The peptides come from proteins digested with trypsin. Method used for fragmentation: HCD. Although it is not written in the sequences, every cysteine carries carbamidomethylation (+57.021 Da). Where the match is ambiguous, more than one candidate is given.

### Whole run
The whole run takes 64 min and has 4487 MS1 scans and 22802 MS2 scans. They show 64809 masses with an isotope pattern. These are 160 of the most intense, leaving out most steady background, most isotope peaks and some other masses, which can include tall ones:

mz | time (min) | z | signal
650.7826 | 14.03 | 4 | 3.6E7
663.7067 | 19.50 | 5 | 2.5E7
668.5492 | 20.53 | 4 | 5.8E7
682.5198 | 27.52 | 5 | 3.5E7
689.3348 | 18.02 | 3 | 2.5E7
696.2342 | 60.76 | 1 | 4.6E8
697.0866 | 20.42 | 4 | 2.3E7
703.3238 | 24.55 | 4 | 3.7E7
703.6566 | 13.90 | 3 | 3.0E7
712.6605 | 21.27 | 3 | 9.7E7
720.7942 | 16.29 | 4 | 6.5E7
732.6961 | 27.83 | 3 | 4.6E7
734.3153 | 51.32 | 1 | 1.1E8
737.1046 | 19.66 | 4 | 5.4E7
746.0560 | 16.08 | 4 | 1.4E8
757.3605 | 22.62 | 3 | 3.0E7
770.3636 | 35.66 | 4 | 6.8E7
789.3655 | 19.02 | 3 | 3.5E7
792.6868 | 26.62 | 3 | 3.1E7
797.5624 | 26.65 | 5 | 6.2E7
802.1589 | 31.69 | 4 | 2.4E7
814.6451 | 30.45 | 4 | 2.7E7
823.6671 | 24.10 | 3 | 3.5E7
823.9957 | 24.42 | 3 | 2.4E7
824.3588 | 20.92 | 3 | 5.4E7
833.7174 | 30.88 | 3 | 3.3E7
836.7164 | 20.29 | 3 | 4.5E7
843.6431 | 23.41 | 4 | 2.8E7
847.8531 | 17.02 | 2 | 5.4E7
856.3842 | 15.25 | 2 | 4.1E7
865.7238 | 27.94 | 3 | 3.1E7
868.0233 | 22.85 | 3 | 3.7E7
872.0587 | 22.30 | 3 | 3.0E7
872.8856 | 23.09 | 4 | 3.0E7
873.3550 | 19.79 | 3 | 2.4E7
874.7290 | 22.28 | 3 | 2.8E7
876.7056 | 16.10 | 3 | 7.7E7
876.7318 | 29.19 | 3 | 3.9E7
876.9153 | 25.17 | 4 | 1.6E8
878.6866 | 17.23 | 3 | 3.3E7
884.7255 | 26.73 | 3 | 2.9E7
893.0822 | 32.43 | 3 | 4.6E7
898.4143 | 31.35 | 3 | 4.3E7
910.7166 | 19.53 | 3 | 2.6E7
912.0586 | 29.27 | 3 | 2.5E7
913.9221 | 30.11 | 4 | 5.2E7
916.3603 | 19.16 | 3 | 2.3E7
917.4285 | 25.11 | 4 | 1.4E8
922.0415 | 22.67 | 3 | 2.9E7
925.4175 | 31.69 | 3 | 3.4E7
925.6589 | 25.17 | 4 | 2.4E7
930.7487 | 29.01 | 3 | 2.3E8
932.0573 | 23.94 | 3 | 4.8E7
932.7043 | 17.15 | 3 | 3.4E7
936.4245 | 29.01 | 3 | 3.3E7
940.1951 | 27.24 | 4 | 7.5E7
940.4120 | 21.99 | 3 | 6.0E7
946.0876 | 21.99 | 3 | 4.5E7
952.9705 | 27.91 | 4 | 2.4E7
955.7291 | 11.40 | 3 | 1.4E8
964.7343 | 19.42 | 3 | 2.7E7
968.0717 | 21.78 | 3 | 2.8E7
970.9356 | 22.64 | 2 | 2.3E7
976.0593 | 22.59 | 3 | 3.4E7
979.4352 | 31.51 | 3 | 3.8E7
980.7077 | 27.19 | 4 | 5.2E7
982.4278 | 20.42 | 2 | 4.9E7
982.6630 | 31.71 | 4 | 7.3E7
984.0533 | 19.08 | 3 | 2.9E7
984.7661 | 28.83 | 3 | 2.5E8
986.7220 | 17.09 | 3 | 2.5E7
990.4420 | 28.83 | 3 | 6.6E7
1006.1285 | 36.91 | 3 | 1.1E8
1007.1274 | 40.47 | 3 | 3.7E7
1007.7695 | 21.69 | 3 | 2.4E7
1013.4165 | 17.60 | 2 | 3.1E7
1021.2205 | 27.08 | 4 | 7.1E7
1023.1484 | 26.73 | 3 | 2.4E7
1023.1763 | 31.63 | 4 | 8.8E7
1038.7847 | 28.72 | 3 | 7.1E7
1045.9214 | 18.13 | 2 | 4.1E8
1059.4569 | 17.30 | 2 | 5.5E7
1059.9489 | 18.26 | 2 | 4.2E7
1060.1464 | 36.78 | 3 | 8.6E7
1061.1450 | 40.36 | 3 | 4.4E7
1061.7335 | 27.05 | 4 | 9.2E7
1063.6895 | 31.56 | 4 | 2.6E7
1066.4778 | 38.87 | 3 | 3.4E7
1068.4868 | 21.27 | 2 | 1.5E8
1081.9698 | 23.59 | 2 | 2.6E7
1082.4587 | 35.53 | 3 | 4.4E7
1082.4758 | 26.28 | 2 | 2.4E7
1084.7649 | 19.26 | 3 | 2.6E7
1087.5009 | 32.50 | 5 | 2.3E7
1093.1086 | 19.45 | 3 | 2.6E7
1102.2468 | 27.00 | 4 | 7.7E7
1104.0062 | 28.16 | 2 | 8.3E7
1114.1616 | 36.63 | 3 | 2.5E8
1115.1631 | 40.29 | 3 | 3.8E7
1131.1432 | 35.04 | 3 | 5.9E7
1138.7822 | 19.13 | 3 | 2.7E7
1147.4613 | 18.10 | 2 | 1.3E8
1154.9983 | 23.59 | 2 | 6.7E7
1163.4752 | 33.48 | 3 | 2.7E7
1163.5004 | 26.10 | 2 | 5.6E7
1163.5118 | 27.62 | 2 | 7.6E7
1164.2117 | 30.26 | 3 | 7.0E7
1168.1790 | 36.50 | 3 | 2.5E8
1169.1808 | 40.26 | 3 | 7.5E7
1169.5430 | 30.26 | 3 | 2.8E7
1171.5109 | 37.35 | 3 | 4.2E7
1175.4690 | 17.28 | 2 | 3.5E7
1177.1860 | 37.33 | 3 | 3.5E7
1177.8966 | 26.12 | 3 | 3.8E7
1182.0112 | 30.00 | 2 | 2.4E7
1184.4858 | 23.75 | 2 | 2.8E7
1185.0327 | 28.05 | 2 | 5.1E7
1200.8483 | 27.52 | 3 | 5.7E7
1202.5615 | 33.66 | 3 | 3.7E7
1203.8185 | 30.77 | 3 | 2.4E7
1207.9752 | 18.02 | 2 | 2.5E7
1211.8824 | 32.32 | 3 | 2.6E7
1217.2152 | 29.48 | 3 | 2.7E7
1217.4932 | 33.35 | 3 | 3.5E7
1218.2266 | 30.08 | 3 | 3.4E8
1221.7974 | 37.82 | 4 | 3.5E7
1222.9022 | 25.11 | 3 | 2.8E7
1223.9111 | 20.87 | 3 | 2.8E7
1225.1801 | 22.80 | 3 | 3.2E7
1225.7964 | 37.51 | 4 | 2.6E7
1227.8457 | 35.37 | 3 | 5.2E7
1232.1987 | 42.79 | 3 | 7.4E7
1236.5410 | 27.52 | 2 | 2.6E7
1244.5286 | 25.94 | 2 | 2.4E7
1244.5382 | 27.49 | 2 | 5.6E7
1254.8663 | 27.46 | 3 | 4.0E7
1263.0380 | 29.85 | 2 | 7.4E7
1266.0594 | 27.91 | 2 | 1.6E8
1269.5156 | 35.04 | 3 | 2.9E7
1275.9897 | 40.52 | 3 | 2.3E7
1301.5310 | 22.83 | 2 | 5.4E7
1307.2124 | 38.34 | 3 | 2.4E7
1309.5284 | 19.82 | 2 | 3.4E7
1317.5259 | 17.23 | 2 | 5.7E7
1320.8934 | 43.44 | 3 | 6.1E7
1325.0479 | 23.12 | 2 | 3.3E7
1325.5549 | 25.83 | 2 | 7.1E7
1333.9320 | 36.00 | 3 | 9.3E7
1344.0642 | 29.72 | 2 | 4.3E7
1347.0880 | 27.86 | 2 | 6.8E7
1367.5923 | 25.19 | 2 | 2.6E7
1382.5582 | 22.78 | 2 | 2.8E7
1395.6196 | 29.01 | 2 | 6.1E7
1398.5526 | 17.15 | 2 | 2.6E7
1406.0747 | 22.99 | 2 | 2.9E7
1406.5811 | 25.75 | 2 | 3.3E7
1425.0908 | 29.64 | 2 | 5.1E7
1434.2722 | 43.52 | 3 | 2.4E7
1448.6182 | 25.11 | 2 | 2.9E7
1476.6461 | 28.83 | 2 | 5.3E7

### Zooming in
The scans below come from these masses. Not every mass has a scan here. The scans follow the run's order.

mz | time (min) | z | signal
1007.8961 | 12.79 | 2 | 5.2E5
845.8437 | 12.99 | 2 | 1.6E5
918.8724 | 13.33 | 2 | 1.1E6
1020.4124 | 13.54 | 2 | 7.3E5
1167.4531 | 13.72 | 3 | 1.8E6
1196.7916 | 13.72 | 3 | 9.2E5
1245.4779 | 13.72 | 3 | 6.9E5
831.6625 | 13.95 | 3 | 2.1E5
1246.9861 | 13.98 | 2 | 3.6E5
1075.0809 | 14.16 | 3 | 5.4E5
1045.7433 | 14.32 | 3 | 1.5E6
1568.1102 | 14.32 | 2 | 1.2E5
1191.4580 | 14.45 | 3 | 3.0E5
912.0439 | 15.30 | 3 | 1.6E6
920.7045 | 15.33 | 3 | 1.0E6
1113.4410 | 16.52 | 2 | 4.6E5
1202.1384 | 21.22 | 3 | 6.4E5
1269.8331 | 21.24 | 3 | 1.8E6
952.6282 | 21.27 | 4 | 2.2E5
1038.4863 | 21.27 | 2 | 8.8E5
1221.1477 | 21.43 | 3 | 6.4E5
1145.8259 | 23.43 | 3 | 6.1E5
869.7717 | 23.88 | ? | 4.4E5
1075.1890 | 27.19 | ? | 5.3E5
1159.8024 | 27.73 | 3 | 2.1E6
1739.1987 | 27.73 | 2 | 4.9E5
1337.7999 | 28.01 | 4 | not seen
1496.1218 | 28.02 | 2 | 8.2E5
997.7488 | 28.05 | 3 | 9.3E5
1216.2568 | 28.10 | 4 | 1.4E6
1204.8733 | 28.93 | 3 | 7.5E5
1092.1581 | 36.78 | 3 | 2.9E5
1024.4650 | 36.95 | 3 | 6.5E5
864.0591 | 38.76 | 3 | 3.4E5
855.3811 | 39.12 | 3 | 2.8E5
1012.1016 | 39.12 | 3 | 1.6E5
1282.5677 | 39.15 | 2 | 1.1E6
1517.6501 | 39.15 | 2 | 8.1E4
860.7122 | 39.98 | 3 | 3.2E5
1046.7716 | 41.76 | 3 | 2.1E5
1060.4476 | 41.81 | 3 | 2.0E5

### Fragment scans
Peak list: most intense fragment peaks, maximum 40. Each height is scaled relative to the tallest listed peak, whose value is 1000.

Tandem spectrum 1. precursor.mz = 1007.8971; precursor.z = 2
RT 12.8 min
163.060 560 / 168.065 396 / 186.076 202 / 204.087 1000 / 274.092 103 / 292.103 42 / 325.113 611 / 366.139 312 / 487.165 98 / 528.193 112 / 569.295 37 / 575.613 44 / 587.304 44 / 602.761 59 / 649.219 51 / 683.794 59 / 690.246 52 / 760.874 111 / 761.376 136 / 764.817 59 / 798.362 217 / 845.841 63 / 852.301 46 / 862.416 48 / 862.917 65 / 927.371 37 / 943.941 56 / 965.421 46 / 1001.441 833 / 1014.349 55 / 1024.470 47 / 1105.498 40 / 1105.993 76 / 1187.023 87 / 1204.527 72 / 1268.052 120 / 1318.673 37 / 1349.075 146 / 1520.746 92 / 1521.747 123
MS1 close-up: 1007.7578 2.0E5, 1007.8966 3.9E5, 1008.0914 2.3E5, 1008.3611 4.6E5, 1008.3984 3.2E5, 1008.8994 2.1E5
Fragment annotation: none
Matches: unidentified

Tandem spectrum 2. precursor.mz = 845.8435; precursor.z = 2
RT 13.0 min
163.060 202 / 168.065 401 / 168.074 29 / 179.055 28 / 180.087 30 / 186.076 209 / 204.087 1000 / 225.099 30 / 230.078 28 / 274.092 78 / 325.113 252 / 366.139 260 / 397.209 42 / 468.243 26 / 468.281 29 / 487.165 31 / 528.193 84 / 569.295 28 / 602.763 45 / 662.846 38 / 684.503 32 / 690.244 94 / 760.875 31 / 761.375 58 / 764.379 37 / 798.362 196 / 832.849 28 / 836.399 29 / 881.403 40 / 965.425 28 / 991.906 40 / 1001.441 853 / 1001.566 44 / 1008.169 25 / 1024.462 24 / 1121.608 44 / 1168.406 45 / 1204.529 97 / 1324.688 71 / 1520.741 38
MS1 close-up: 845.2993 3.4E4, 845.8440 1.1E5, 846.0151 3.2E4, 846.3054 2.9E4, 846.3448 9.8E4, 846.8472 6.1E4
Fragment annotation: ox HexNAc-2H2O = 168.065 | ox HexNAc-H2O = 186.076 | ox HexNAc = 204.087 | b2 = 230.078 | ox HexHexNAc = 366.139 | y3 = 397.209 | y4 = 468.243 | ox Hex2HexNAc = 528.193 | y5 = 569.295 | Y2(2+) = 602.763 | Y0 = 798.362 | Y1 = 1001.441 | Y2 = 1204.529
Matches:
1. N(+892.32)DTASYK	probable, 90%

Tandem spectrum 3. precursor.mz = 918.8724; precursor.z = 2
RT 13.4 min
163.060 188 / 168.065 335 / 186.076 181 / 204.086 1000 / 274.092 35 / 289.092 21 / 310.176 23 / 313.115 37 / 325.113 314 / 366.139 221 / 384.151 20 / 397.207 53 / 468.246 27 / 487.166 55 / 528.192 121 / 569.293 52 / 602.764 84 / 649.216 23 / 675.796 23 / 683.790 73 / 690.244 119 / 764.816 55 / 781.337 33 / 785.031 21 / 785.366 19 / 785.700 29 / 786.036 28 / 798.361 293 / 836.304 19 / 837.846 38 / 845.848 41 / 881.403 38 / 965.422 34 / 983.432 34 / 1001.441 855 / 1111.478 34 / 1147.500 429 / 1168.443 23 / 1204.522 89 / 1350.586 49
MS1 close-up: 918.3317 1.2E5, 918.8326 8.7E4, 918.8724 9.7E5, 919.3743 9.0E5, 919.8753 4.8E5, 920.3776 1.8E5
Fragment annotation: ox HexNAc-2H2O = 168.065 | ox HexNAc-H2O = 186.076 | ox HexNAc = 204.086 | y2 = 310.176 | b3-18 = 313.115 | ox HexHexNAc = 366.139 | b4-18 = 384.151 | y3 = 397.207 | y4 = 468.246 | ox Hex2HexNAc = 528.192 | y5 = 569.293 | Y2(2+) = 602.764 | Y2+Fuc(2+) = 675.796 | Y3(2+) = 683.790 | Y4(2+) = 764.816 | Y0 = 798.361 | Y5(2+) = 845.848 | Y1 = 1001.441 | Y1+Fuc = 1147.500 | Y2 = 1204.522 | Y2+Fuc = 1350.586
Matches:
1. N(+1038.38)DTASYK	probable, 90%

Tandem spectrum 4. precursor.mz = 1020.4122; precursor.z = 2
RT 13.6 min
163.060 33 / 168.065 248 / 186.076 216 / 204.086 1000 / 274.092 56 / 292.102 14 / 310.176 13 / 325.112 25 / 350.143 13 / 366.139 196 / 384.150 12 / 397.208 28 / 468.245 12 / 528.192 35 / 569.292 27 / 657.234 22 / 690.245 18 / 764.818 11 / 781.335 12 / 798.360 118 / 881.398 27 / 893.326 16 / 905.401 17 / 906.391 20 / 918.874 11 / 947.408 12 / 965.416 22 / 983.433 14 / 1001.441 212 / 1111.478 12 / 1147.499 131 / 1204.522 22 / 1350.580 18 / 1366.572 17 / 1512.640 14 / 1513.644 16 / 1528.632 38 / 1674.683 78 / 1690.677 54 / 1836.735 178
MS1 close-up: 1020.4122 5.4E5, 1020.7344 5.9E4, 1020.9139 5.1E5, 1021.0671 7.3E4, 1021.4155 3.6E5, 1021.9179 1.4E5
Fragment annotation: ox HexNAc-2H2O = 168.065 | ox HexNAc-H2O = 186.076 | ox HexNAc = 204.086 | y2 = 310.176 | ox HexHexNAc = 366.139 | b4-18 = 384.150 | y3 = 397.208 | y4 = 468.245 | ox Hex2HexNAc = 528.192 | y5 = 569.292 | Y4(2+) = 764.818 | Y0 = 798.360 | Y1 = 1001.441 | Y1+Fuc = 1147.499 | Y2 = 1204.522 | Y2+Fuc = 1350.580 | Y3 = 1366.572 | Y4 = 1528.632 | Y5 = 1690.677
Matches:
1. NDTASYK carrying about 1241 Da of N-glycan of unsettled composition	probable, 90%

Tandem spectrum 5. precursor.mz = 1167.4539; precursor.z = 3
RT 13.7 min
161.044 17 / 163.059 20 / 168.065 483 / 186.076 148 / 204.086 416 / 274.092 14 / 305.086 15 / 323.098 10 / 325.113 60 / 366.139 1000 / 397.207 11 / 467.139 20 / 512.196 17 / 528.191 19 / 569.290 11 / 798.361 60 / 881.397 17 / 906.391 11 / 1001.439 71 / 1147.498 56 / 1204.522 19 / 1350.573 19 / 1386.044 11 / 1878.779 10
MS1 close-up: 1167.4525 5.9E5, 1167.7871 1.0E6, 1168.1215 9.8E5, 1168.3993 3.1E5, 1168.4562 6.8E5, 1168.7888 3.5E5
Fragment annotation: ox HexNAc-2H2O = 168.065 | ox HexNAc-H2O = 186.076 | ox HexNAc = 204.086 | ox HexHexNAc = 366.139 | y3 = 397.207 | ox HexHexNAcFuc = 512.196 | ox Hex2HexNAc = 528.191 | y5 = 569.290 | Y0 = 798.361 | Y1 = 1001.439 | Y1+Fuc = 1147.498 | Y2 = 1204.522 | Y2+Fuc = 1350.573
Matches:
1. N(+2701.98)DTASYK	probable, 90%

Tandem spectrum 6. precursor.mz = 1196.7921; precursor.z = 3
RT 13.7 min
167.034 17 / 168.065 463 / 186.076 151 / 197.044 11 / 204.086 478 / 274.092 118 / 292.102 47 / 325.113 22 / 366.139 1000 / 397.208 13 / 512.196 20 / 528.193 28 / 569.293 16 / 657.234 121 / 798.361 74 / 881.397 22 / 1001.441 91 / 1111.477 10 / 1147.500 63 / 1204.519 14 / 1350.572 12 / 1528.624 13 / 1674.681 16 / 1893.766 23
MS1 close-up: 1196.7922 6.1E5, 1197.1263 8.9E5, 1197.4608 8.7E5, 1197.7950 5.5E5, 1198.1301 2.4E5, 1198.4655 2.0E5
Fragment annotation: ox HexNAc-2H2O = 168.065 | ox HexNAc-H2O = 186.076 | ox HexNAc = 204.086 | ox NeuAc-H2O = 274.092 | ox NeuAc = 292.102 | ox HexHexNAc = 366.139 | y3 = 397.208 | ox HexHexNAcFuc = 512.196 | ox Hex2HexNAc = 528.193 | y5 = 569.293 | ox HexHexNAcNeuAc = 657.234 | Y0 = 798.361 | Y1 = 1001.441 | Y1+Fuc = 1147.500 | Y2 = 1204.519 | Y2+Fuc = 1350.572 | Y4 = 1528.624
Matches:
1. N(+2790.00)DTASYK	probable, 90%

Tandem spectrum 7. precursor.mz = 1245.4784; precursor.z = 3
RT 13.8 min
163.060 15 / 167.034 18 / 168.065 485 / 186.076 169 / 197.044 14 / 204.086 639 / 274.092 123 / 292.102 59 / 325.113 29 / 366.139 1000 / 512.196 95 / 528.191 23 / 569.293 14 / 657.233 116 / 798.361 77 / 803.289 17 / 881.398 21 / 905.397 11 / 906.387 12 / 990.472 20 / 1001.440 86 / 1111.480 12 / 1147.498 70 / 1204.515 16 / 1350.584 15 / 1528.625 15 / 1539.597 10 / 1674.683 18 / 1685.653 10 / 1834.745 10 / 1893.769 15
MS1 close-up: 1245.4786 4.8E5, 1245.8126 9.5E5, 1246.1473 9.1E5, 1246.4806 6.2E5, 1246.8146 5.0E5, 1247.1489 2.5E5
Fragment annotation: none
Matches: unidentified

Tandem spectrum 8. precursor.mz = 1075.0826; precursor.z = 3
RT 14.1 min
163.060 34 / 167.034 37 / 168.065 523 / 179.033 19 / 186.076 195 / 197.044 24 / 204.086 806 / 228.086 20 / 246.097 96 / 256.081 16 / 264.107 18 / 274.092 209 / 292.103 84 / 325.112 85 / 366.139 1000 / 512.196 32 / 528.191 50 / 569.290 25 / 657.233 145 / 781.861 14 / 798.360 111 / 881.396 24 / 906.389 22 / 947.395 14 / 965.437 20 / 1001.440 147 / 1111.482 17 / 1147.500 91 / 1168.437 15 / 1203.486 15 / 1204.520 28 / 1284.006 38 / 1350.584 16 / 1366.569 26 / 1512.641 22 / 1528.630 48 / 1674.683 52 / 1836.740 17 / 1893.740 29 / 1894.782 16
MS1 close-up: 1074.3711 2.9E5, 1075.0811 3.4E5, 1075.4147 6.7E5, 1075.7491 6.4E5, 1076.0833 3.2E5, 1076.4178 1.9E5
Fragment annotation: none
Matches: unassigned

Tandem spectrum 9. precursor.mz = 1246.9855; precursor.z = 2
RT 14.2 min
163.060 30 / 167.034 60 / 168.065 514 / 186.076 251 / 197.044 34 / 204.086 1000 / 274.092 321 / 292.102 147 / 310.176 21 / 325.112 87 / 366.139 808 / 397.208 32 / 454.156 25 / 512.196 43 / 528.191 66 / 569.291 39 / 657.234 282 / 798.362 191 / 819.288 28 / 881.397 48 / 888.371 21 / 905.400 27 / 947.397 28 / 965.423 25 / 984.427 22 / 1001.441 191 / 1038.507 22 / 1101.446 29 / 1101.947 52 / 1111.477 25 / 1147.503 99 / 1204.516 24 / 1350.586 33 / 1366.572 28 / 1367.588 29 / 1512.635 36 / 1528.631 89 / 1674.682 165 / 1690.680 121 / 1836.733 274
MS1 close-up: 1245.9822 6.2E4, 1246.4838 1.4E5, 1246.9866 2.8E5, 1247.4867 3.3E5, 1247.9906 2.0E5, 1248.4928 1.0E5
Fragment annotation: ox HexNAc-2H2O = 168.065 | ox HexNAc-H2O = 186.076 | ox HexNAc = 204.086 | ox NeuAc-H2O = 274.092 | ox NeuAc = 292.102 | y2 = 310.176 | ox HexHexNAc = 366.139 | y3 = 397.208 | ox HexHexNAcFuc = 512.196 | ox Hex2HexNAc = 528.191 | y5 = 569.291 | ox HexHexNAcNeuAc = 657.234 | Y0 = 798.362 | Y1 = 1001.441 | Y1+Fuc = 1147.503 | Y2 = 1204.516 | Y2+Fuc = 1350.586 | Y3 = 1366.572 | Y4 = 1528.631 | Y5 = 1690.680
Matches:
1. N(+1694.60)DTASYK	probable, 90%

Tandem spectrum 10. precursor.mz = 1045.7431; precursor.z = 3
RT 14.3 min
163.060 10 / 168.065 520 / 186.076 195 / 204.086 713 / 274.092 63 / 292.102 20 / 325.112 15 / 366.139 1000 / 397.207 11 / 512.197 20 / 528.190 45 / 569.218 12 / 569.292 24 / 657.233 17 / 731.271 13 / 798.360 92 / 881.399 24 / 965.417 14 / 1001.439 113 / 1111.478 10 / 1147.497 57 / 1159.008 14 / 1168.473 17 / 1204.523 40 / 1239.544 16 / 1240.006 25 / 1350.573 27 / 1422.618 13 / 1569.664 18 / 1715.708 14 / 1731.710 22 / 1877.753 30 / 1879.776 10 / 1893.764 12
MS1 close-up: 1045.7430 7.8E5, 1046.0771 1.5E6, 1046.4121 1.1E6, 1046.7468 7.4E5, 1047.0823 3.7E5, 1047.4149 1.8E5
Fragment annotation: ox HexNAc-2H2O = 168.065 | ox HexNAc-H2O = 186.076 | ox HexNAc = 204.086 | ox HexHexNAc = 366.139 | y3 = 397.207 | ox HexHexNAcFuc = 512.197 | ox Hex2HexNAc = 528.190 | y5 = 569.292 | Y0 = 798.360 | Y1 = 1001.439 | Y1+Fuc = 1147.497 | Y2 = 1204.523 | Y2+Fuc = 1350.573
Matches:
1. NDTASYK carrying about 2337 Da of N-glycan of unsettled composition	probable, 90%

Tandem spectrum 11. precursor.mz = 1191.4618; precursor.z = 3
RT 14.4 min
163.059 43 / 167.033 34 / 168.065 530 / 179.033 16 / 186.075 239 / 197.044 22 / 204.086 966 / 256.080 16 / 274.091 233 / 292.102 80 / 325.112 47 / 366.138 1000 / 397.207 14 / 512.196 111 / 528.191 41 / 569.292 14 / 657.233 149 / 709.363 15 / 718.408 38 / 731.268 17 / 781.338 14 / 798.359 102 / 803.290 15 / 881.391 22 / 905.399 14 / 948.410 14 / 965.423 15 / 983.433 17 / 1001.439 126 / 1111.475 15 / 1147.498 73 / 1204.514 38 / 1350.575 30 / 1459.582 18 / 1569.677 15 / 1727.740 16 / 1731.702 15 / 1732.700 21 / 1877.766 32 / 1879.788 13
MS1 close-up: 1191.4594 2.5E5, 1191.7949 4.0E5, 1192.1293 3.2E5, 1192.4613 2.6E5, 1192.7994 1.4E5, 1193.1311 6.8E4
Fragment annotation: ox HexNAc-2H2O = 168.065 | ox HexNAc-H2O = 186.075 | ox HexNAc = 204.086 | ox NeuAc-H2O = 274.091 | ox NeuAc = 292.102 | ox HexHexNAc = 366.138 | y3 = 397.207 | ox HexHexNAcFuc = 512.196 | ox Hex2HexNAc = 528.191 | y5 = 569.292 | ox HexHexNAcNeuAc = 657.233 | Y0 = 798.359 | Y1 = 1001.439 | Y1+Fuc = 1147.498 | Y2 = 1204.514 | Y2+Fuc = 1350.575
Matches:
1. NDTASYK plus an N-glycan near 2774 Da; its composition is open	probable, 90%

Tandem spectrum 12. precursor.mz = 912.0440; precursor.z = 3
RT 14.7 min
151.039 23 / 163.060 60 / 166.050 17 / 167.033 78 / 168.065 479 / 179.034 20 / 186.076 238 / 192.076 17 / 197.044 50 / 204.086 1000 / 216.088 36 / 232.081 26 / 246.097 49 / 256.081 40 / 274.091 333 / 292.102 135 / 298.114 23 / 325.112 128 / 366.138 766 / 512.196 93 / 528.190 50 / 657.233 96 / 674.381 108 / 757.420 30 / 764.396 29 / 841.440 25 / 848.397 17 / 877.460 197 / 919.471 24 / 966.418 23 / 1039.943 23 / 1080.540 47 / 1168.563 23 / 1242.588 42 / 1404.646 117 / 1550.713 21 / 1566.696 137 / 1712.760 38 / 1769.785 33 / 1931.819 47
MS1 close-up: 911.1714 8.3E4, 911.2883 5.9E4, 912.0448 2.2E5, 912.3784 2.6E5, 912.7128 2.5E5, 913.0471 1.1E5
Fragment annotation: none
Matches: unidentified

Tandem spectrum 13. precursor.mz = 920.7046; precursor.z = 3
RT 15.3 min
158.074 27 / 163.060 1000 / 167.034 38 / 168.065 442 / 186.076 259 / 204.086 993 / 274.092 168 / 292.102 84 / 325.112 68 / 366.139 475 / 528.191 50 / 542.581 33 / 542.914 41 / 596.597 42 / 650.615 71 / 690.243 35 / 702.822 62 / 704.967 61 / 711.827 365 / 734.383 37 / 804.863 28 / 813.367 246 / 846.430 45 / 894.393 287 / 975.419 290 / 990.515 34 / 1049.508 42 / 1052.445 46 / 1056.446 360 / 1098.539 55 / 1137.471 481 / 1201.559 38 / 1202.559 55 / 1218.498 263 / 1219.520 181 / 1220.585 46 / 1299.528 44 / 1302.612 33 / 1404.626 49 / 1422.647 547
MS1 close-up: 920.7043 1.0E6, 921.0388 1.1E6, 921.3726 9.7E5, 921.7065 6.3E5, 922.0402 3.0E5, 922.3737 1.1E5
Fragment annotation: none
Matches: none found

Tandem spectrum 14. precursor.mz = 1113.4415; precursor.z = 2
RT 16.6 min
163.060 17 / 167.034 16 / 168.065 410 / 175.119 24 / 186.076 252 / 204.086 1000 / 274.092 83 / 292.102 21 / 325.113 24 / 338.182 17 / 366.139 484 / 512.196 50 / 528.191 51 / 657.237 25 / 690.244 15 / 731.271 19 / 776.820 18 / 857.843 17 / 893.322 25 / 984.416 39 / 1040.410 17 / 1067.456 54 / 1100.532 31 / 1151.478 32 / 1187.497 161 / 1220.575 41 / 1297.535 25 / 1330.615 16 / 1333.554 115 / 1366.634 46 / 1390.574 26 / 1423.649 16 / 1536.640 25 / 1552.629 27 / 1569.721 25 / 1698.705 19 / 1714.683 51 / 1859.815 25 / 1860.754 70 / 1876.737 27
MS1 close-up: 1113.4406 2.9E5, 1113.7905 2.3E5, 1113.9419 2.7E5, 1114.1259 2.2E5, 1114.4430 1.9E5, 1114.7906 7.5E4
Fragment annotation: ox HexNAc-2H2O = 168.065 | y1 = 175.119 | ox HexNAc-H2O = 186.076 | ox HexNAc = 204.086 | y2 = 338.182 | ox HexHexNAc = 366.139 | ox HexHexNAcFuc = 512.196 | ox Hex2HexNAc = 528.191 | Y3(2+) = 776.820 | Y4(2+) = 857.843 | Y0 = 984.416 | Y1 = 1187.497 | Y1+Fuc = 1333.554 | Y2 = 1390.574 | Y2+Fuc = 1536.640 | Y3 = 1552.629 | Y4 = 1714.683 | Y5 = 1876.737
Matches:
1. NASNMEYR with an N-glycan of about 1241 Da, composition not settled	probable, 90%

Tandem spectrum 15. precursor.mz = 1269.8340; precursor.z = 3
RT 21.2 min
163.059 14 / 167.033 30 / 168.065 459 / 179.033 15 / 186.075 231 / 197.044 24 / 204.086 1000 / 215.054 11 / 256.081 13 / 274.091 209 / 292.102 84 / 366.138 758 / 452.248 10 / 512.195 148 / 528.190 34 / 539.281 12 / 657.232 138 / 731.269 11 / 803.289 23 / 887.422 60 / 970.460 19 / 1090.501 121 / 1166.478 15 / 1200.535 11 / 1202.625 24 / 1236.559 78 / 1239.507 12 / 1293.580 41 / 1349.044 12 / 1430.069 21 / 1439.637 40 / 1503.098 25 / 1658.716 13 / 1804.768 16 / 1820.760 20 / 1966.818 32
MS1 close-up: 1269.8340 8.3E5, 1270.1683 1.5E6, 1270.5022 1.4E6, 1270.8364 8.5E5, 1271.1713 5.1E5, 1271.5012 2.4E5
Fragment annotation: ox HexNAc-2H2O = 168.065 | ox HexNAc-H2O = 186.075 | ox HexNAc = 204.086 | ox NeuAc-H2O = 274.091 | ox NeuAc = 292.102 | ox HexHexNAc = 366.138 | y4 = 452.248 | ox HexHexNAcFuc = 512.195 | ox Hex2HexNAc = 528.190 | y5 = 539.281 | ox HexHexNAcNeuAc = 657.232 | Y0 = 887.422 | Y1 = 1090.501 | Y1+Fuc = 1236.559 | Y2 = 1293.580 | Y2+Fuc = 1439.637
Matches:
1. YN(+2919.04)ASSFAK at M+1	probable, 90%

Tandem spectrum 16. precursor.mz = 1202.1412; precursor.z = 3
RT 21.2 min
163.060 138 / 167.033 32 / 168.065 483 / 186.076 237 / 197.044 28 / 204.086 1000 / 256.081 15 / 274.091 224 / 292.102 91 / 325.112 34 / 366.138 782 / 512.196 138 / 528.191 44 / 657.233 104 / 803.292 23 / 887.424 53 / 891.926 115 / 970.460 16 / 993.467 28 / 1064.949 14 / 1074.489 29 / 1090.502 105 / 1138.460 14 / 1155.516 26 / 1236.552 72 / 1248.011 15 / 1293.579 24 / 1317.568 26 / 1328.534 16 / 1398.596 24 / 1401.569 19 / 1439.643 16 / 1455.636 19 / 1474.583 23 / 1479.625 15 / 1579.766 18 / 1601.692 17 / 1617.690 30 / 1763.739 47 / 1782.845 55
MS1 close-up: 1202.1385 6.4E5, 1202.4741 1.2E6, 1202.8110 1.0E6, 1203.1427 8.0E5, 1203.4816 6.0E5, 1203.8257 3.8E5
Fragment annotation: none
Matches: no peptide assigned

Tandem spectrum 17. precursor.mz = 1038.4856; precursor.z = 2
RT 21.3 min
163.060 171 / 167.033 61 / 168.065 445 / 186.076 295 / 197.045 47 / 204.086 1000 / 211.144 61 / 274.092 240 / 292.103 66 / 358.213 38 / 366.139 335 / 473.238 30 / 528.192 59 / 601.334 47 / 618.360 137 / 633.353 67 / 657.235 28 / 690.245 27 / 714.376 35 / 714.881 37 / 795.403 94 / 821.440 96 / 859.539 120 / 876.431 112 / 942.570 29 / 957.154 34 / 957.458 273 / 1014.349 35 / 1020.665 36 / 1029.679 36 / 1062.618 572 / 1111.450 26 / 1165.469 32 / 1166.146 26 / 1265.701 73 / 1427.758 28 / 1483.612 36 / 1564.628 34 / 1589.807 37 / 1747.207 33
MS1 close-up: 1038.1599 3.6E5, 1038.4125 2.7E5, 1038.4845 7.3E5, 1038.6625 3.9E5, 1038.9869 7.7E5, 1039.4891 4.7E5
Fragment annotation: none
Matches: unassigned

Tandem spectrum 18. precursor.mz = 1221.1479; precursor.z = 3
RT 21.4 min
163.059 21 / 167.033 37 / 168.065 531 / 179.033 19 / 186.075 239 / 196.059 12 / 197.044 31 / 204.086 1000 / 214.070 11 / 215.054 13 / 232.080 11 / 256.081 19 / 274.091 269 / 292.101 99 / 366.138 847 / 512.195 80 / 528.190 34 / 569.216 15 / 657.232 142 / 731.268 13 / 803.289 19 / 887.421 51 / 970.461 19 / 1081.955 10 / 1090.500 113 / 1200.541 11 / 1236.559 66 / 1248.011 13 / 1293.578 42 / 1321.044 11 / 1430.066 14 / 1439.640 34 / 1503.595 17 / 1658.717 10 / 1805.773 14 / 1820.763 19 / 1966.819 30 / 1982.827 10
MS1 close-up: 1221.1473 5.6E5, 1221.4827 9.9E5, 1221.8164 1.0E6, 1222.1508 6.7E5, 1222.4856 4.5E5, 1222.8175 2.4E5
Fragment annotation: none
Matches: unknown

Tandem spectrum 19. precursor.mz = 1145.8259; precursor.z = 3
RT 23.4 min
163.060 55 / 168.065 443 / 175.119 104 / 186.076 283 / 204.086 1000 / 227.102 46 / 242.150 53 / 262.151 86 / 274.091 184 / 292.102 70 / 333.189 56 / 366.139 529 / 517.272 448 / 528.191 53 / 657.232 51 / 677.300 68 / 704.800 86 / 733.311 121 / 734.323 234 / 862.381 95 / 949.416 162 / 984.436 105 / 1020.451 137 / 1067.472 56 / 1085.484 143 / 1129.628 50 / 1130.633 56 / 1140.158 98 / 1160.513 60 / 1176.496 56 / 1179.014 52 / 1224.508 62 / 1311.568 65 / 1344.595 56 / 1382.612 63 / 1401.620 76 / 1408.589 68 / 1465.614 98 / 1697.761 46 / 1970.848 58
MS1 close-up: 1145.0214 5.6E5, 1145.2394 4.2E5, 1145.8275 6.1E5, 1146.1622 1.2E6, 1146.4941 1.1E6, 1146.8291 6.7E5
Fragment annotation: y1 = 175.119 | int. PE = 227.102 | b2 = 242.150 | y2 = 262.151 | y3 = 333.189 | y5 = 517.272 | y6 = 677.300 | y14(2+) = 704.800 | y15(2+) = 733.311 | y7 = 734.323 | y8 = 862.381 | y9 = 949.416 | b10 = 984.436 | y10 = 1020.451 | b11-18 = 1067.472 | b11 = 1085.484 | parent-17(3+) = 1140.158 | y12-64 = 1160.513 | y12 = 1224.508 | b13 = 1311.568 | y14-64 = 1344.595 | b14 = 1382.612 | y15-64 = 1401.620 | y14 = 1408.589 | y15 = 1465.614 | b17 = 1697.761 | b20 = 1970.848
Matches:
1. LQGTSSHSADTPEASLDSGEGPSGM(+15.99)ASQGCPSASR	secure, 99%

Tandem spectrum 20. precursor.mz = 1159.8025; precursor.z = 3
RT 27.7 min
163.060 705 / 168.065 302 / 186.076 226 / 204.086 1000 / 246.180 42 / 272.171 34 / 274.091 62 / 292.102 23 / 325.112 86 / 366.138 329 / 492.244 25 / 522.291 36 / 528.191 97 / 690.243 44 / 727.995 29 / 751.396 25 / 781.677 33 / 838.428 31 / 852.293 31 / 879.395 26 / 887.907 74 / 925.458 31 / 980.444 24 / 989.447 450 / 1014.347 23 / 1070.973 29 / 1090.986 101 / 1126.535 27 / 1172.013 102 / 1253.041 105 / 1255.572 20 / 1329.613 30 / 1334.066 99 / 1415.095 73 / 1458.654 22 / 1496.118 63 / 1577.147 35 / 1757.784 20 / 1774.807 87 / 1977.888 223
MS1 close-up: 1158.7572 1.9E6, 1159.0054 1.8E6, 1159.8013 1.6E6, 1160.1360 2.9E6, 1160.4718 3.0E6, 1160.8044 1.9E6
Fragment annotation: ox HexNAc-2H2O = 168.065 | ox HexNAc-H2O = 186.076 | ox HexNAc = 204.086 | y2 = 246.180 | ox HexHexNAc = 366.138 | y4 = 522.291 | ox Hex2HexNAc = 528.191 | y6 = 751.396 | Y3(3+) = 781.677 | y7 = 838.428 | Y0(2+) = 887.907 | y8 = 925.458 | Y1(2+) = 989.447 | Y2(2+) = 1090.986 | y10 = 1126.535 | Y3(2+) = 1172.013 | Y4(2+) = 1253.041 | y11 = 1255.572 | Y5(2+) = 1334.066 | Y0 = 1774.807 | Y1 = 1977.888
Matches:
1. FSDGLESNSSTQFEVK plus an N-glycan near 1703 Da; its composition is open	probable, 90%

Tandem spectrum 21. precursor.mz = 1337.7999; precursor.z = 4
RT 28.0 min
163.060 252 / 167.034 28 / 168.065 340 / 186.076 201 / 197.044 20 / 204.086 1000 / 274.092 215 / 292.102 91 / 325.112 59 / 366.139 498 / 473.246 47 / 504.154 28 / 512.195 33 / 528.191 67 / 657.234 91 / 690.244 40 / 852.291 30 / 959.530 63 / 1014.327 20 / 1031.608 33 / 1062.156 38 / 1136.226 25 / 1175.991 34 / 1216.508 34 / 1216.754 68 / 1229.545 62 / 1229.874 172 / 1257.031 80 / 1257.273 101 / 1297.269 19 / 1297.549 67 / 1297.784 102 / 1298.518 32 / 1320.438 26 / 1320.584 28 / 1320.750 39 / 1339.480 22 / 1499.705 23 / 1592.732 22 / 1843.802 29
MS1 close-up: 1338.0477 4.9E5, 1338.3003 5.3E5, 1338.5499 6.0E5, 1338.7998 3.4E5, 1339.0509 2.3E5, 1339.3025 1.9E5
Fragment annotation: none
Matches: unidentified

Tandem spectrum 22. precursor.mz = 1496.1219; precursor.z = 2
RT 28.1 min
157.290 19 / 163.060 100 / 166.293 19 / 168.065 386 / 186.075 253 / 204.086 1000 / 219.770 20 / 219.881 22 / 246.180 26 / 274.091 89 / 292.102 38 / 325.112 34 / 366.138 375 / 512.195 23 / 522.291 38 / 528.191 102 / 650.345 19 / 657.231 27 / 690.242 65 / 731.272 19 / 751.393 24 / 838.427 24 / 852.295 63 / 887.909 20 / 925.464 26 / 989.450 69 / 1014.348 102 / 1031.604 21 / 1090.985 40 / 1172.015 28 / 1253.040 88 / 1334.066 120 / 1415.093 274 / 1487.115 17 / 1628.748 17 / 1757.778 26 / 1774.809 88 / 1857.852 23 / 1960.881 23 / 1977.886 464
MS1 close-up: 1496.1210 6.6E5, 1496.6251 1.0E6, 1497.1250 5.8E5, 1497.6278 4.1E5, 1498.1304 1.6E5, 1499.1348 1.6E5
Fragment annotation: ox HexNAc-2H2O = 168.065 | ox HexNAc-H2O = 186.075 | ox HexNAc = 204.086 | y2 = 246.180 | ox HexHexNAc = 366.138 | y4 = 522.291 | ox Hex2HexNAc = 528.191 | y5 = 650.345 | y6 = 751.393 | y7 = 838.427 | Y0(2+) = 887.909 | y8 = 925.464 | Y1(2+) = 989.450 | Y2(2+) = 1090.985 | Y3(2+) = 1172.015 | Y4(2+) = 1253.040 | Y5(2+) = 1334.066 | Y0 = 1774.809 | Y1 = 1977.886
Matches:
1. FSDGLESNSSTQFEVK plus an N-glycan near 1216 Da; its composition is open	probable, 90%

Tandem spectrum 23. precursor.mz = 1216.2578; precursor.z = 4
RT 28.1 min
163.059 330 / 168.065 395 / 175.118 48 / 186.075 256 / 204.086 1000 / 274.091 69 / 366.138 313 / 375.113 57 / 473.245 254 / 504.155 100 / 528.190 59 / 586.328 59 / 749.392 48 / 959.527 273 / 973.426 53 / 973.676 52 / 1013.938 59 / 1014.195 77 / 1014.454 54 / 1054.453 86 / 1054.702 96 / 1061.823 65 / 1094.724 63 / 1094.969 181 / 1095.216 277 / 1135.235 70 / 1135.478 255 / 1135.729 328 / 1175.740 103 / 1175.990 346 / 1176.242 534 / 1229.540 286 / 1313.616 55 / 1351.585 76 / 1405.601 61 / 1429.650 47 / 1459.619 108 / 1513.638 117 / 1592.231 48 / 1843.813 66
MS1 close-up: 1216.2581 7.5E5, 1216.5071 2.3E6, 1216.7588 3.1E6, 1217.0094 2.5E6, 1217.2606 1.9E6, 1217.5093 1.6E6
Fragment annotation: none
Matches: no confident match

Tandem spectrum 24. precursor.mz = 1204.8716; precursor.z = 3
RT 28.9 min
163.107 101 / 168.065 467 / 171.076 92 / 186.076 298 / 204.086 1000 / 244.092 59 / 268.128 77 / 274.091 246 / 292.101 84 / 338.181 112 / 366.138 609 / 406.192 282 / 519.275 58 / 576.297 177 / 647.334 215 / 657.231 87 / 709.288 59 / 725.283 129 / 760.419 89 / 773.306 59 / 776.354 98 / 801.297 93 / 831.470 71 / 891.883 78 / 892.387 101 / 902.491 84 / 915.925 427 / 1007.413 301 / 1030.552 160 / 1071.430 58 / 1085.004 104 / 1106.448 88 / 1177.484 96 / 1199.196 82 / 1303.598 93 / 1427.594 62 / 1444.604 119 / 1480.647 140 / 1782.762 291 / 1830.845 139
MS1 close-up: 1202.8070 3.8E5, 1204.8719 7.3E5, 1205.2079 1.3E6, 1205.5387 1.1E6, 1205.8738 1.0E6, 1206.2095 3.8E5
Fragment annotation: none
Matches: unidentified

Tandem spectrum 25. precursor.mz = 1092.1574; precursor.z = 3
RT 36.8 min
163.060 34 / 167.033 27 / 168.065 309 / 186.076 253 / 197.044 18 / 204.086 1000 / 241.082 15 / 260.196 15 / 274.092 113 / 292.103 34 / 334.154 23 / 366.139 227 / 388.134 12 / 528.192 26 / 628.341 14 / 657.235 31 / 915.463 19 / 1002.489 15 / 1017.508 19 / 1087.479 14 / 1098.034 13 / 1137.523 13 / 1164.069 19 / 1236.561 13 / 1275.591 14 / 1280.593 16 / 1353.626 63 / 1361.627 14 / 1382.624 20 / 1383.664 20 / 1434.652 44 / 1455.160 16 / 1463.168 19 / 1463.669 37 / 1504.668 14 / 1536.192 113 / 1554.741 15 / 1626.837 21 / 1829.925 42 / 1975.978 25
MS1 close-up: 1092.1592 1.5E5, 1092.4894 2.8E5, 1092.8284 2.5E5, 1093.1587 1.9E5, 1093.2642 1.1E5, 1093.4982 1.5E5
Fragment annotation: none
Matches: no confident match

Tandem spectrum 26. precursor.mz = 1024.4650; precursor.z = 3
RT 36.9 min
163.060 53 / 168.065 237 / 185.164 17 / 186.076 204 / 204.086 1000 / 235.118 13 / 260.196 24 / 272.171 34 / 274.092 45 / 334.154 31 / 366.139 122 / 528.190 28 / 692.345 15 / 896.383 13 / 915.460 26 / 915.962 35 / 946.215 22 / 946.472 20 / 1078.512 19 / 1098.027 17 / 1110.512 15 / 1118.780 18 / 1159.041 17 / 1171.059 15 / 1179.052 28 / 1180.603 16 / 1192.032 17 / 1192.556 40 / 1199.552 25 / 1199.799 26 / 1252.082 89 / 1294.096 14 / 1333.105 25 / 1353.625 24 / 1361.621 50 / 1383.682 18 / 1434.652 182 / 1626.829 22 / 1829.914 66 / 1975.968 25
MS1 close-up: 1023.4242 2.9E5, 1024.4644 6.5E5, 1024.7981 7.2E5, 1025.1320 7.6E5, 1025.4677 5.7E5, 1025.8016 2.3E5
Fragment annotation: ox HexNAc-2H2O = 168.065 | ox HexNAc-H2O = 186.076 | ox HexNAc = 204.086 | int. PH = 235.118 | y2 = 260.196 | b2 = 334.154 | ox HexHexNAc = 366.139 | ox Hex2HexNAc = 528.190 | Y1(2+) = 915.460 | Y1(2+) 13C = 915.962 | Y3(2+) = 1098.027 | Y4(2+) = 1179.052 | y10 = 1180.603 | Y0 = 1626.829 | Y1 = 1829.914 | Y1+Fuc = 1975.968
Matches:
1. FWLPHNVTWADLK, glycosylated (about 1445 Da of glycan, composition uncertain)	probable, 90%

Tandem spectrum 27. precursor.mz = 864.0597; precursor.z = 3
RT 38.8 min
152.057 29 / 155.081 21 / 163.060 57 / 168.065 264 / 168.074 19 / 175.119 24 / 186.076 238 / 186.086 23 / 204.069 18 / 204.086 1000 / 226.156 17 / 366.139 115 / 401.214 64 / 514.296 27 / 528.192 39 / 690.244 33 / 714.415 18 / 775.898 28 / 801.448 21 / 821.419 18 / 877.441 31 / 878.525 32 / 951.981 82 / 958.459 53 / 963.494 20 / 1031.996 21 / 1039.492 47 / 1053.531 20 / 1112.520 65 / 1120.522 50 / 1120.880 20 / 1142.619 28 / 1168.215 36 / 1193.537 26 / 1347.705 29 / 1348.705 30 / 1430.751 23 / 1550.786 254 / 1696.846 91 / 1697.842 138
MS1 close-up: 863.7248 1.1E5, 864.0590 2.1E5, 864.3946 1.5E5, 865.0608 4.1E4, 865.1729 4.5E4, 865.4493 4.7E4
Fragment annotation: ox HexNAc-2H2O = 168.065 | y1 = 175.119 | ox HexNAc-H2O = 186.076 | ox HexNAc = 204.086 | ox HexHexNAc = 366.139 | y3 = 401.214 | y4 = 514.296 | ox Hex2HexNAc = 528.192 | y6 = 714.415 | Y1(2+) = 775.898 | y7 = 801.448 | Y2(2+) = 877.441 | Y3(2+) = 958.459 | Y4(2+) = 1039.492 | Y5(2+) = 1120.522 | Y0 = 1347.705 | Y0 13C = 1348.705 | Y1 = 1550.786 | Y1+Fuc = 1696.846 | Y1+Fuc 13C = 1697.842
Matches:
1. FVN(+1241.45)WSSLLPER at M+1	probable, 90%

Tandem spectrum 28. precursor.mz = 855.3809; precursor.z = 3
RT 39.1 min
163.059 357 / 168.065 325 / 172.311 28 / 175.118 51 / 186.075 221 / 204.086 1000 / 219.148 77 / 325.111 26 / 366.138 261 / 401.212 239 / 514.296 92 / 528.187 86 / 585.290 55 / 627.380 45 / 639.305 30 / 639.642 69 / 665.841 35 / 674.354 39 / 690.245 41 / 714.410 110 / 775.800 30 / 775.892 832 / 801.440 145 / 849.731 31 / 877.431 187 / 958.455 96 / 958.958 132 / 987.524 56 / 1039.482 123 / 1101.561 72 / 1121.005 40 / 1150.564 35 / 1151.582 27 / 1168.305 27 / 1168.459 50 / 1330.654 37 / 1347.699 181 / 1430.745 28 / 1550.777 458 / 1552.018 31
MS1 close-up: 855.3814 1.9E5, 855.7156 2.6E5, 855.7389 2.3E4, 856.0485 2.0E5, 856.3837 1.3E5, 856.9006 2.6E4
Fragment annotation: ox HexNAc-2H2O = 168.065 | y1 = 175.118 | ox HexNAc-H2O = 186.075 | ox HexNAc = 204.086 | a2 = 219.148 | ox HexHexNAc = 366.138 | y3 = 401.212 | y4 = 514.296 | ox Hex2HexNAc = 528.187 | Y2(3+) = 585.290 | y5 = 627.380 | Y3(3+) = 639.305 | Y0(2+) = 674.354 | y6 = 714.410 | Y1(2+) = 775.892 | y7 = 801.440 | Y2(2+) = 877.431 | Y3(2+) = 958.455 | Y3(2+) 13C = 958.958 | y8 = 987.524 | Y4(2+) = 1039.482 | y9 = 1101.561 | Y0 = 1347.699 | Y1 = 1550.777
Matches:
1. FVN(+1216.42)WSSLLPER	probable, 90%

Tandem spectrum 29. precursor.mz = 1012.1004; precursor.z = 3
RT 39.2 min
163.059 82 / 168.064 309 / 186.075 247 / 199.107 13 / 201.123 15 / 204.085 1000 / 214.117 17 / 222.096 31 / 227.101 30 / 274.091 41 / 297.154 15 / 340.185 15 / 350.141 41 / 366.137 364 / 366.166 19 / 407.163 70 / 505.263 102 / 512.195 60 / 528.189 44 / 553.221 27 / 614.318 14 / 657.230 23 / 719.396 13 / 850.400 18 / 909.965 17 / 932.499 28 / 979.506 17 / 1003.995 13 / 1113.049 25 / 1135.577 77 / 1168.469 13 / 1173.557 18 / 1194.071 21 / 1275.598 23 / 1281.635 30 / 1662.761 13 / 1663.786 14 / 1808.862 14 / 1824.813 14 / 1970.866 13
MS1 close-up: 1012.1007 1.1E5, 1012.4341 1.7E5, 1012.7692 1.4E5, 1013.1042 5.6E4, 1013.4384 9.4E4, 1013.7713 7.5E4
Fragment annotation: ox HexNAc-2H2O = 168.064 | ox HexNAc-H2O = 186.075 | int. PE-28 = 199.107 | int. VT = 201.123 | ox HexNAc = 204.085 | b2 = 214.117 | int. PE = 227.101 | b3-18 = 297.154 | int. LPE = 340.185 | ox HexHexNAc = 366.137 | y4 = 505.263 | ox HexHexNAcFuc = 512.195 | ox Hex2HexNAc = 528.189 | y6 = 719.396 | Y0 = 932.499 | Y1 = 1135.577 | Y1+Fuc = 1281.635 | Y4 = 1662.761 | Y5 = 1824.813
Matches:
1. NVTLPEIF carrying about 2102 Da of N-glycan of unsettled composition	probable, 90%

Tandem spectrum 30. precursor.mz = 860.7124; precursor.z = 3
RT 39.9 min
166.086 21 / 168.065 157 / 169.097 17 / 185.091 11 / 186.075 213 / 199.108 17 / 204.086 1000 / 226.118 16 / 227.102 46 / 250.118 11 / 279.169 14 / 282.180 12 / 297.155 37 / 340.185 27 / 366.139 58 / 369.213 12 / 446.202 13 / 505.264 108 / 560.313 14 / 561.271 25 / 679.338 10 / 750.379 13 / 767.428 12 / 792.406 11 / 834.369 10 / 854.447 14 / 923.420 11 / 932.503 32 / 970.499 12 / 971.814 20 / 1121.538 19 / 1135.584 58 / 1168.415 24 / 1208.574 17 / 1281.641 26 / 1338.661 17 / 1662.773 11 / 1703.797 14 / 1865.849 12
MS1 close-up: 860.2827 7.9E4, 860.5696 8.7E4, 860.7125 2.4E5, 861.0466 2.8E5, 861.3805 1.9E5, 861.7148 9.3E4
Fragment annotation: y1 = 166.086 | ox HexNAc-2H2O = 168.065 | ox HexNAc-H2O = 186.075 | int. PE-28 = 199.108 | ox HexNAc = 204.086 | int. PE = 227.102 | y2 = 279.169 | b3-18 = 297.155 | int. LPE = 340.185 | ox HexHexNAc = 366.139 | y4 = 505.264 | b7 = 767.428 | Y0 = 932.503 | Y1 = 1135.584 | Y1+Fuc = 1281.641 | Y2 = 1338.661 | Y4 = 1662.773
Matches:
1. N(+1647.61)VTLPEIF	probable, 90%

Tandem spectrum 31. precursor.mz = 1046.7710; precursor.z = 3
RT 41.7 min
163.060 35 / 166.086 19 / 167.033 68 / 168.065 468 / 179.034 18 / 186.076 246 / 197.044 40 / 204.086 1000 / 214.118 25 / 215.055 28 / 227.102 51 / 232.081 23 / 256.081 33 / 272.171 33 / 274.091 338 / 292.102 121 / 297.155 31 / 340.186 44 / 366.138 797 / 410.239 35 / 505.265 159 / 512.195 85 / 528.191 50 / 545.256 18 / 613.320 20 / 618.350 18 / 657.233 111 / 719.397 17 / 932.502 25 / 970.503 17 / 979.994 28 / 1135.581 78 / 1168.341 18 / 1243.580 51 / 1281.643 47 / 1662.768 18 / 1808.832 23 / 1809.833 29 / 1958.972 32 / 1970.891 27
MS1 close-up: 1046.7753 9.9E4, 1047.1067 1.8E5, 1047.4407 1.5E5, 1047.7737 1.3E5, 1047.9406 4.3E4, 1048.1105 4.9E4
Fragment annotation: y1 = 166.086 | ox HexNAc-2H2O = 168.065 | ox HexNAc-H2O = 186.076 | ox HexNAc = 204.086 | b2 = 214.118 | int. PE = 227.102 | ox NeuAc-H2O = 274.091 | ox NeuAc = 292.102 | b3-18 = 297.155 | int. LPE = 340.186 | ox HexHexNAc = 366.138 | b4-18 = 410.239 | y4 = 505.265 | ox HexHexNAcFuc = 512.195 | ox Hex2HexNAc = 528.191 | y5 = 618.350 | ox HexHexNAcNeuAc = 657.233 | y6 = 719.397 | Y0 = 932.502 | Y1 = 1135.581 | Y1+Fuc = 1281.643 | Y4 = 1662.768
Matches:
1. NVTLPEIF, glycosylated (about 2206 Da of glycan, composition uncertain)	probable, 90%

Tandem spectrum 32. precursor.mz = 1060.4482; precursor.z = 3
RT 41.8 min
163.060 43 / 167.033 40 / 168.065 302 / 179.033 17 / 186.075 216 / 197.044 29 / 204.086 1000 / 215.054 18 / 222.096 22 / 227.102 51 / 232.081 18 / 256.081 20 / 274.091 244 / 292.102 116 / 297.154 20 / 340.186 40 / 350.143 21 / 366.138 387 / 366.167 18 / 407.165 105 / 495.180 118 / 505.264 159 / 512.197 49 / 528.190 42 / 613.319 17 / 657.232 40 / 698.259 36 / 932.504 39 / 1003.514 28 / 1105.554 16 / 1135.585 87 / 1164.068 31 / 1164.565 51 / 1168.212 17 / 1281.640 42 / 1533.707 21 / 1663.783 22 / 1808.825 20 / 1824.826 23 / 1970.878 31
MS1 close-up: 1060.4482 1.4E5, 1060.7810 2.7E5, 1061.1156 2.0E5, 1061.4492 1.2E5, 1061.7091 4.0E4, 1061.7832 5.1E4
Fragment annotation: none
Matches: none found

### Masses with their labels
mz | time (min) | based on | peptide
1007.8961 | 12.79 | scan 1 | unknown
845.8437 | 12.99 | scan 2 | N(+892.32)DTASYK
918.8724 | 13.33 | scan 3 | N(+1038.38)DTASYK
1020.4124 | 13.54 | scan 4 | NDTASYK plus an N-glycan near 1241 Da; its composition is open
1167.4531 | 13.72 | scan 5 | N(+2701.98)DTASYK
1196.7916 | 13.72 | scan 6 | N(+2790.00)DTASYK
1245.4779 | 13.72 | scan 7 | unknown
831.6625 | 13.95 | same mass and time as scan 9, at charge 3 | N(+1694.60)DTASYK
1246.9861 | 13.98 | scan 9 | N(+1694.60)DTASYK
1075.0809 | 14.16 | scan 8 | unknown
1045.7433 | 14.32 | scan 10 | NDTASYK with an N-glycan of about 2337 Da, composition not settled
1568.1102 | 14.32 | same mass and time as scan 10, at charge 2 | NDTASYK with an N-glycan of about 2337 Da, composition not settled
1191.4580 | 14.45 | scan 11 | NDTASYK with an N-glycan of about 2774 Da, composition not settled
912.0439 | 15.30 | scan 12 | unknown
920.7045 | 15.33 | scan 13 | unknown
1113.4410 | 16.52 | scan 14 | NASNMEYR plus an N-glycan near 1241 Da; its composition is open
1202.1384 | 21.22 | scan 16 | unknown
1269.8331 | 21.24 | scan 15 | YN(+2919.04)ASSFAK at M+1
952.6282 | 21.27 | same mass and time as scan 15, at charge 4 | YN(+2919.04)ASSFAK at M+1
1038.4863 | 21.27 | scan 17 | unknown
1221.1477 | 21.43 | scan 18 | unknown
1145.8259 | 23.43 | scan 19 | LQGTSSHSADTPEASLDSGEGPSGM(+15.99)ASQGCPSASR
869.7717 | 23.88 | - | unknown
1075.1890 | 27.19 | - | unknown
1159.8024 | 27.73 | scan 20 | FSDGLESNSSTQFEVK plus an N-glycan near 1703 Da; its composition is open
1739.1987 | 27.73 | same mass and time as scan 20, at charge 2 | FSDGLESNSSTQFEVK with an N-glycan of about 1703 Da, composition not settled
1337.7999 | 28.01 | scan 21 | unknown
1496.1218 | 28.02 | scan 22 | FSDGLESNSSTQFEVK plus an N-glycan near 1216 Da; its composition is open
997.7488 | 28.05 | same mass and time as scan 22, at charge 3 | FSDGLESNSSTQFEVK with an N-glycan of about 1216 Da, composition not settled
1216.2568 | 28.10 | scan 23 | unknown
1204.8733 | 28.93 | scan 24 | unknown
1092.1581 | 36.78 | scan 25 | unknown
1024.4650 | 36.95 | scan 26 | FWLPHNVTWADLK with an N-glycan of about 1445 Da, composition not settled
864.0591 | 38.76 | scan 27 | FVN(+1241.45)WSSLLPER at M+1
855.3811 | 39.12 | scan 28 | FVN(+1216.42)WSSLLPER
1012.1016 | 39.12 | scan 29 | NVTLPEIF plus an N-glycan near 2102 Da; its composition is open
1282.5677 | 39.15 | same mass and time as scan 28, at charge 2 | FVN(+1216.42)WSSLLPER
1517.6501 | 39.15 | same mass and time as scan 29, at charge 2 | NVTLPEIF, glycosylated (about 2102 Da of glycan, composition uncertain)
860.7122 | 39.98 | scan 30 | N(+1647.61)VTLPEIF
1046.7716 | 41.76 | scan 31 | NVTLPEIF carrying about 2206 Da of N-glycan of unsettled composition
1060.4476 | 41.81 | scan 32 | unknown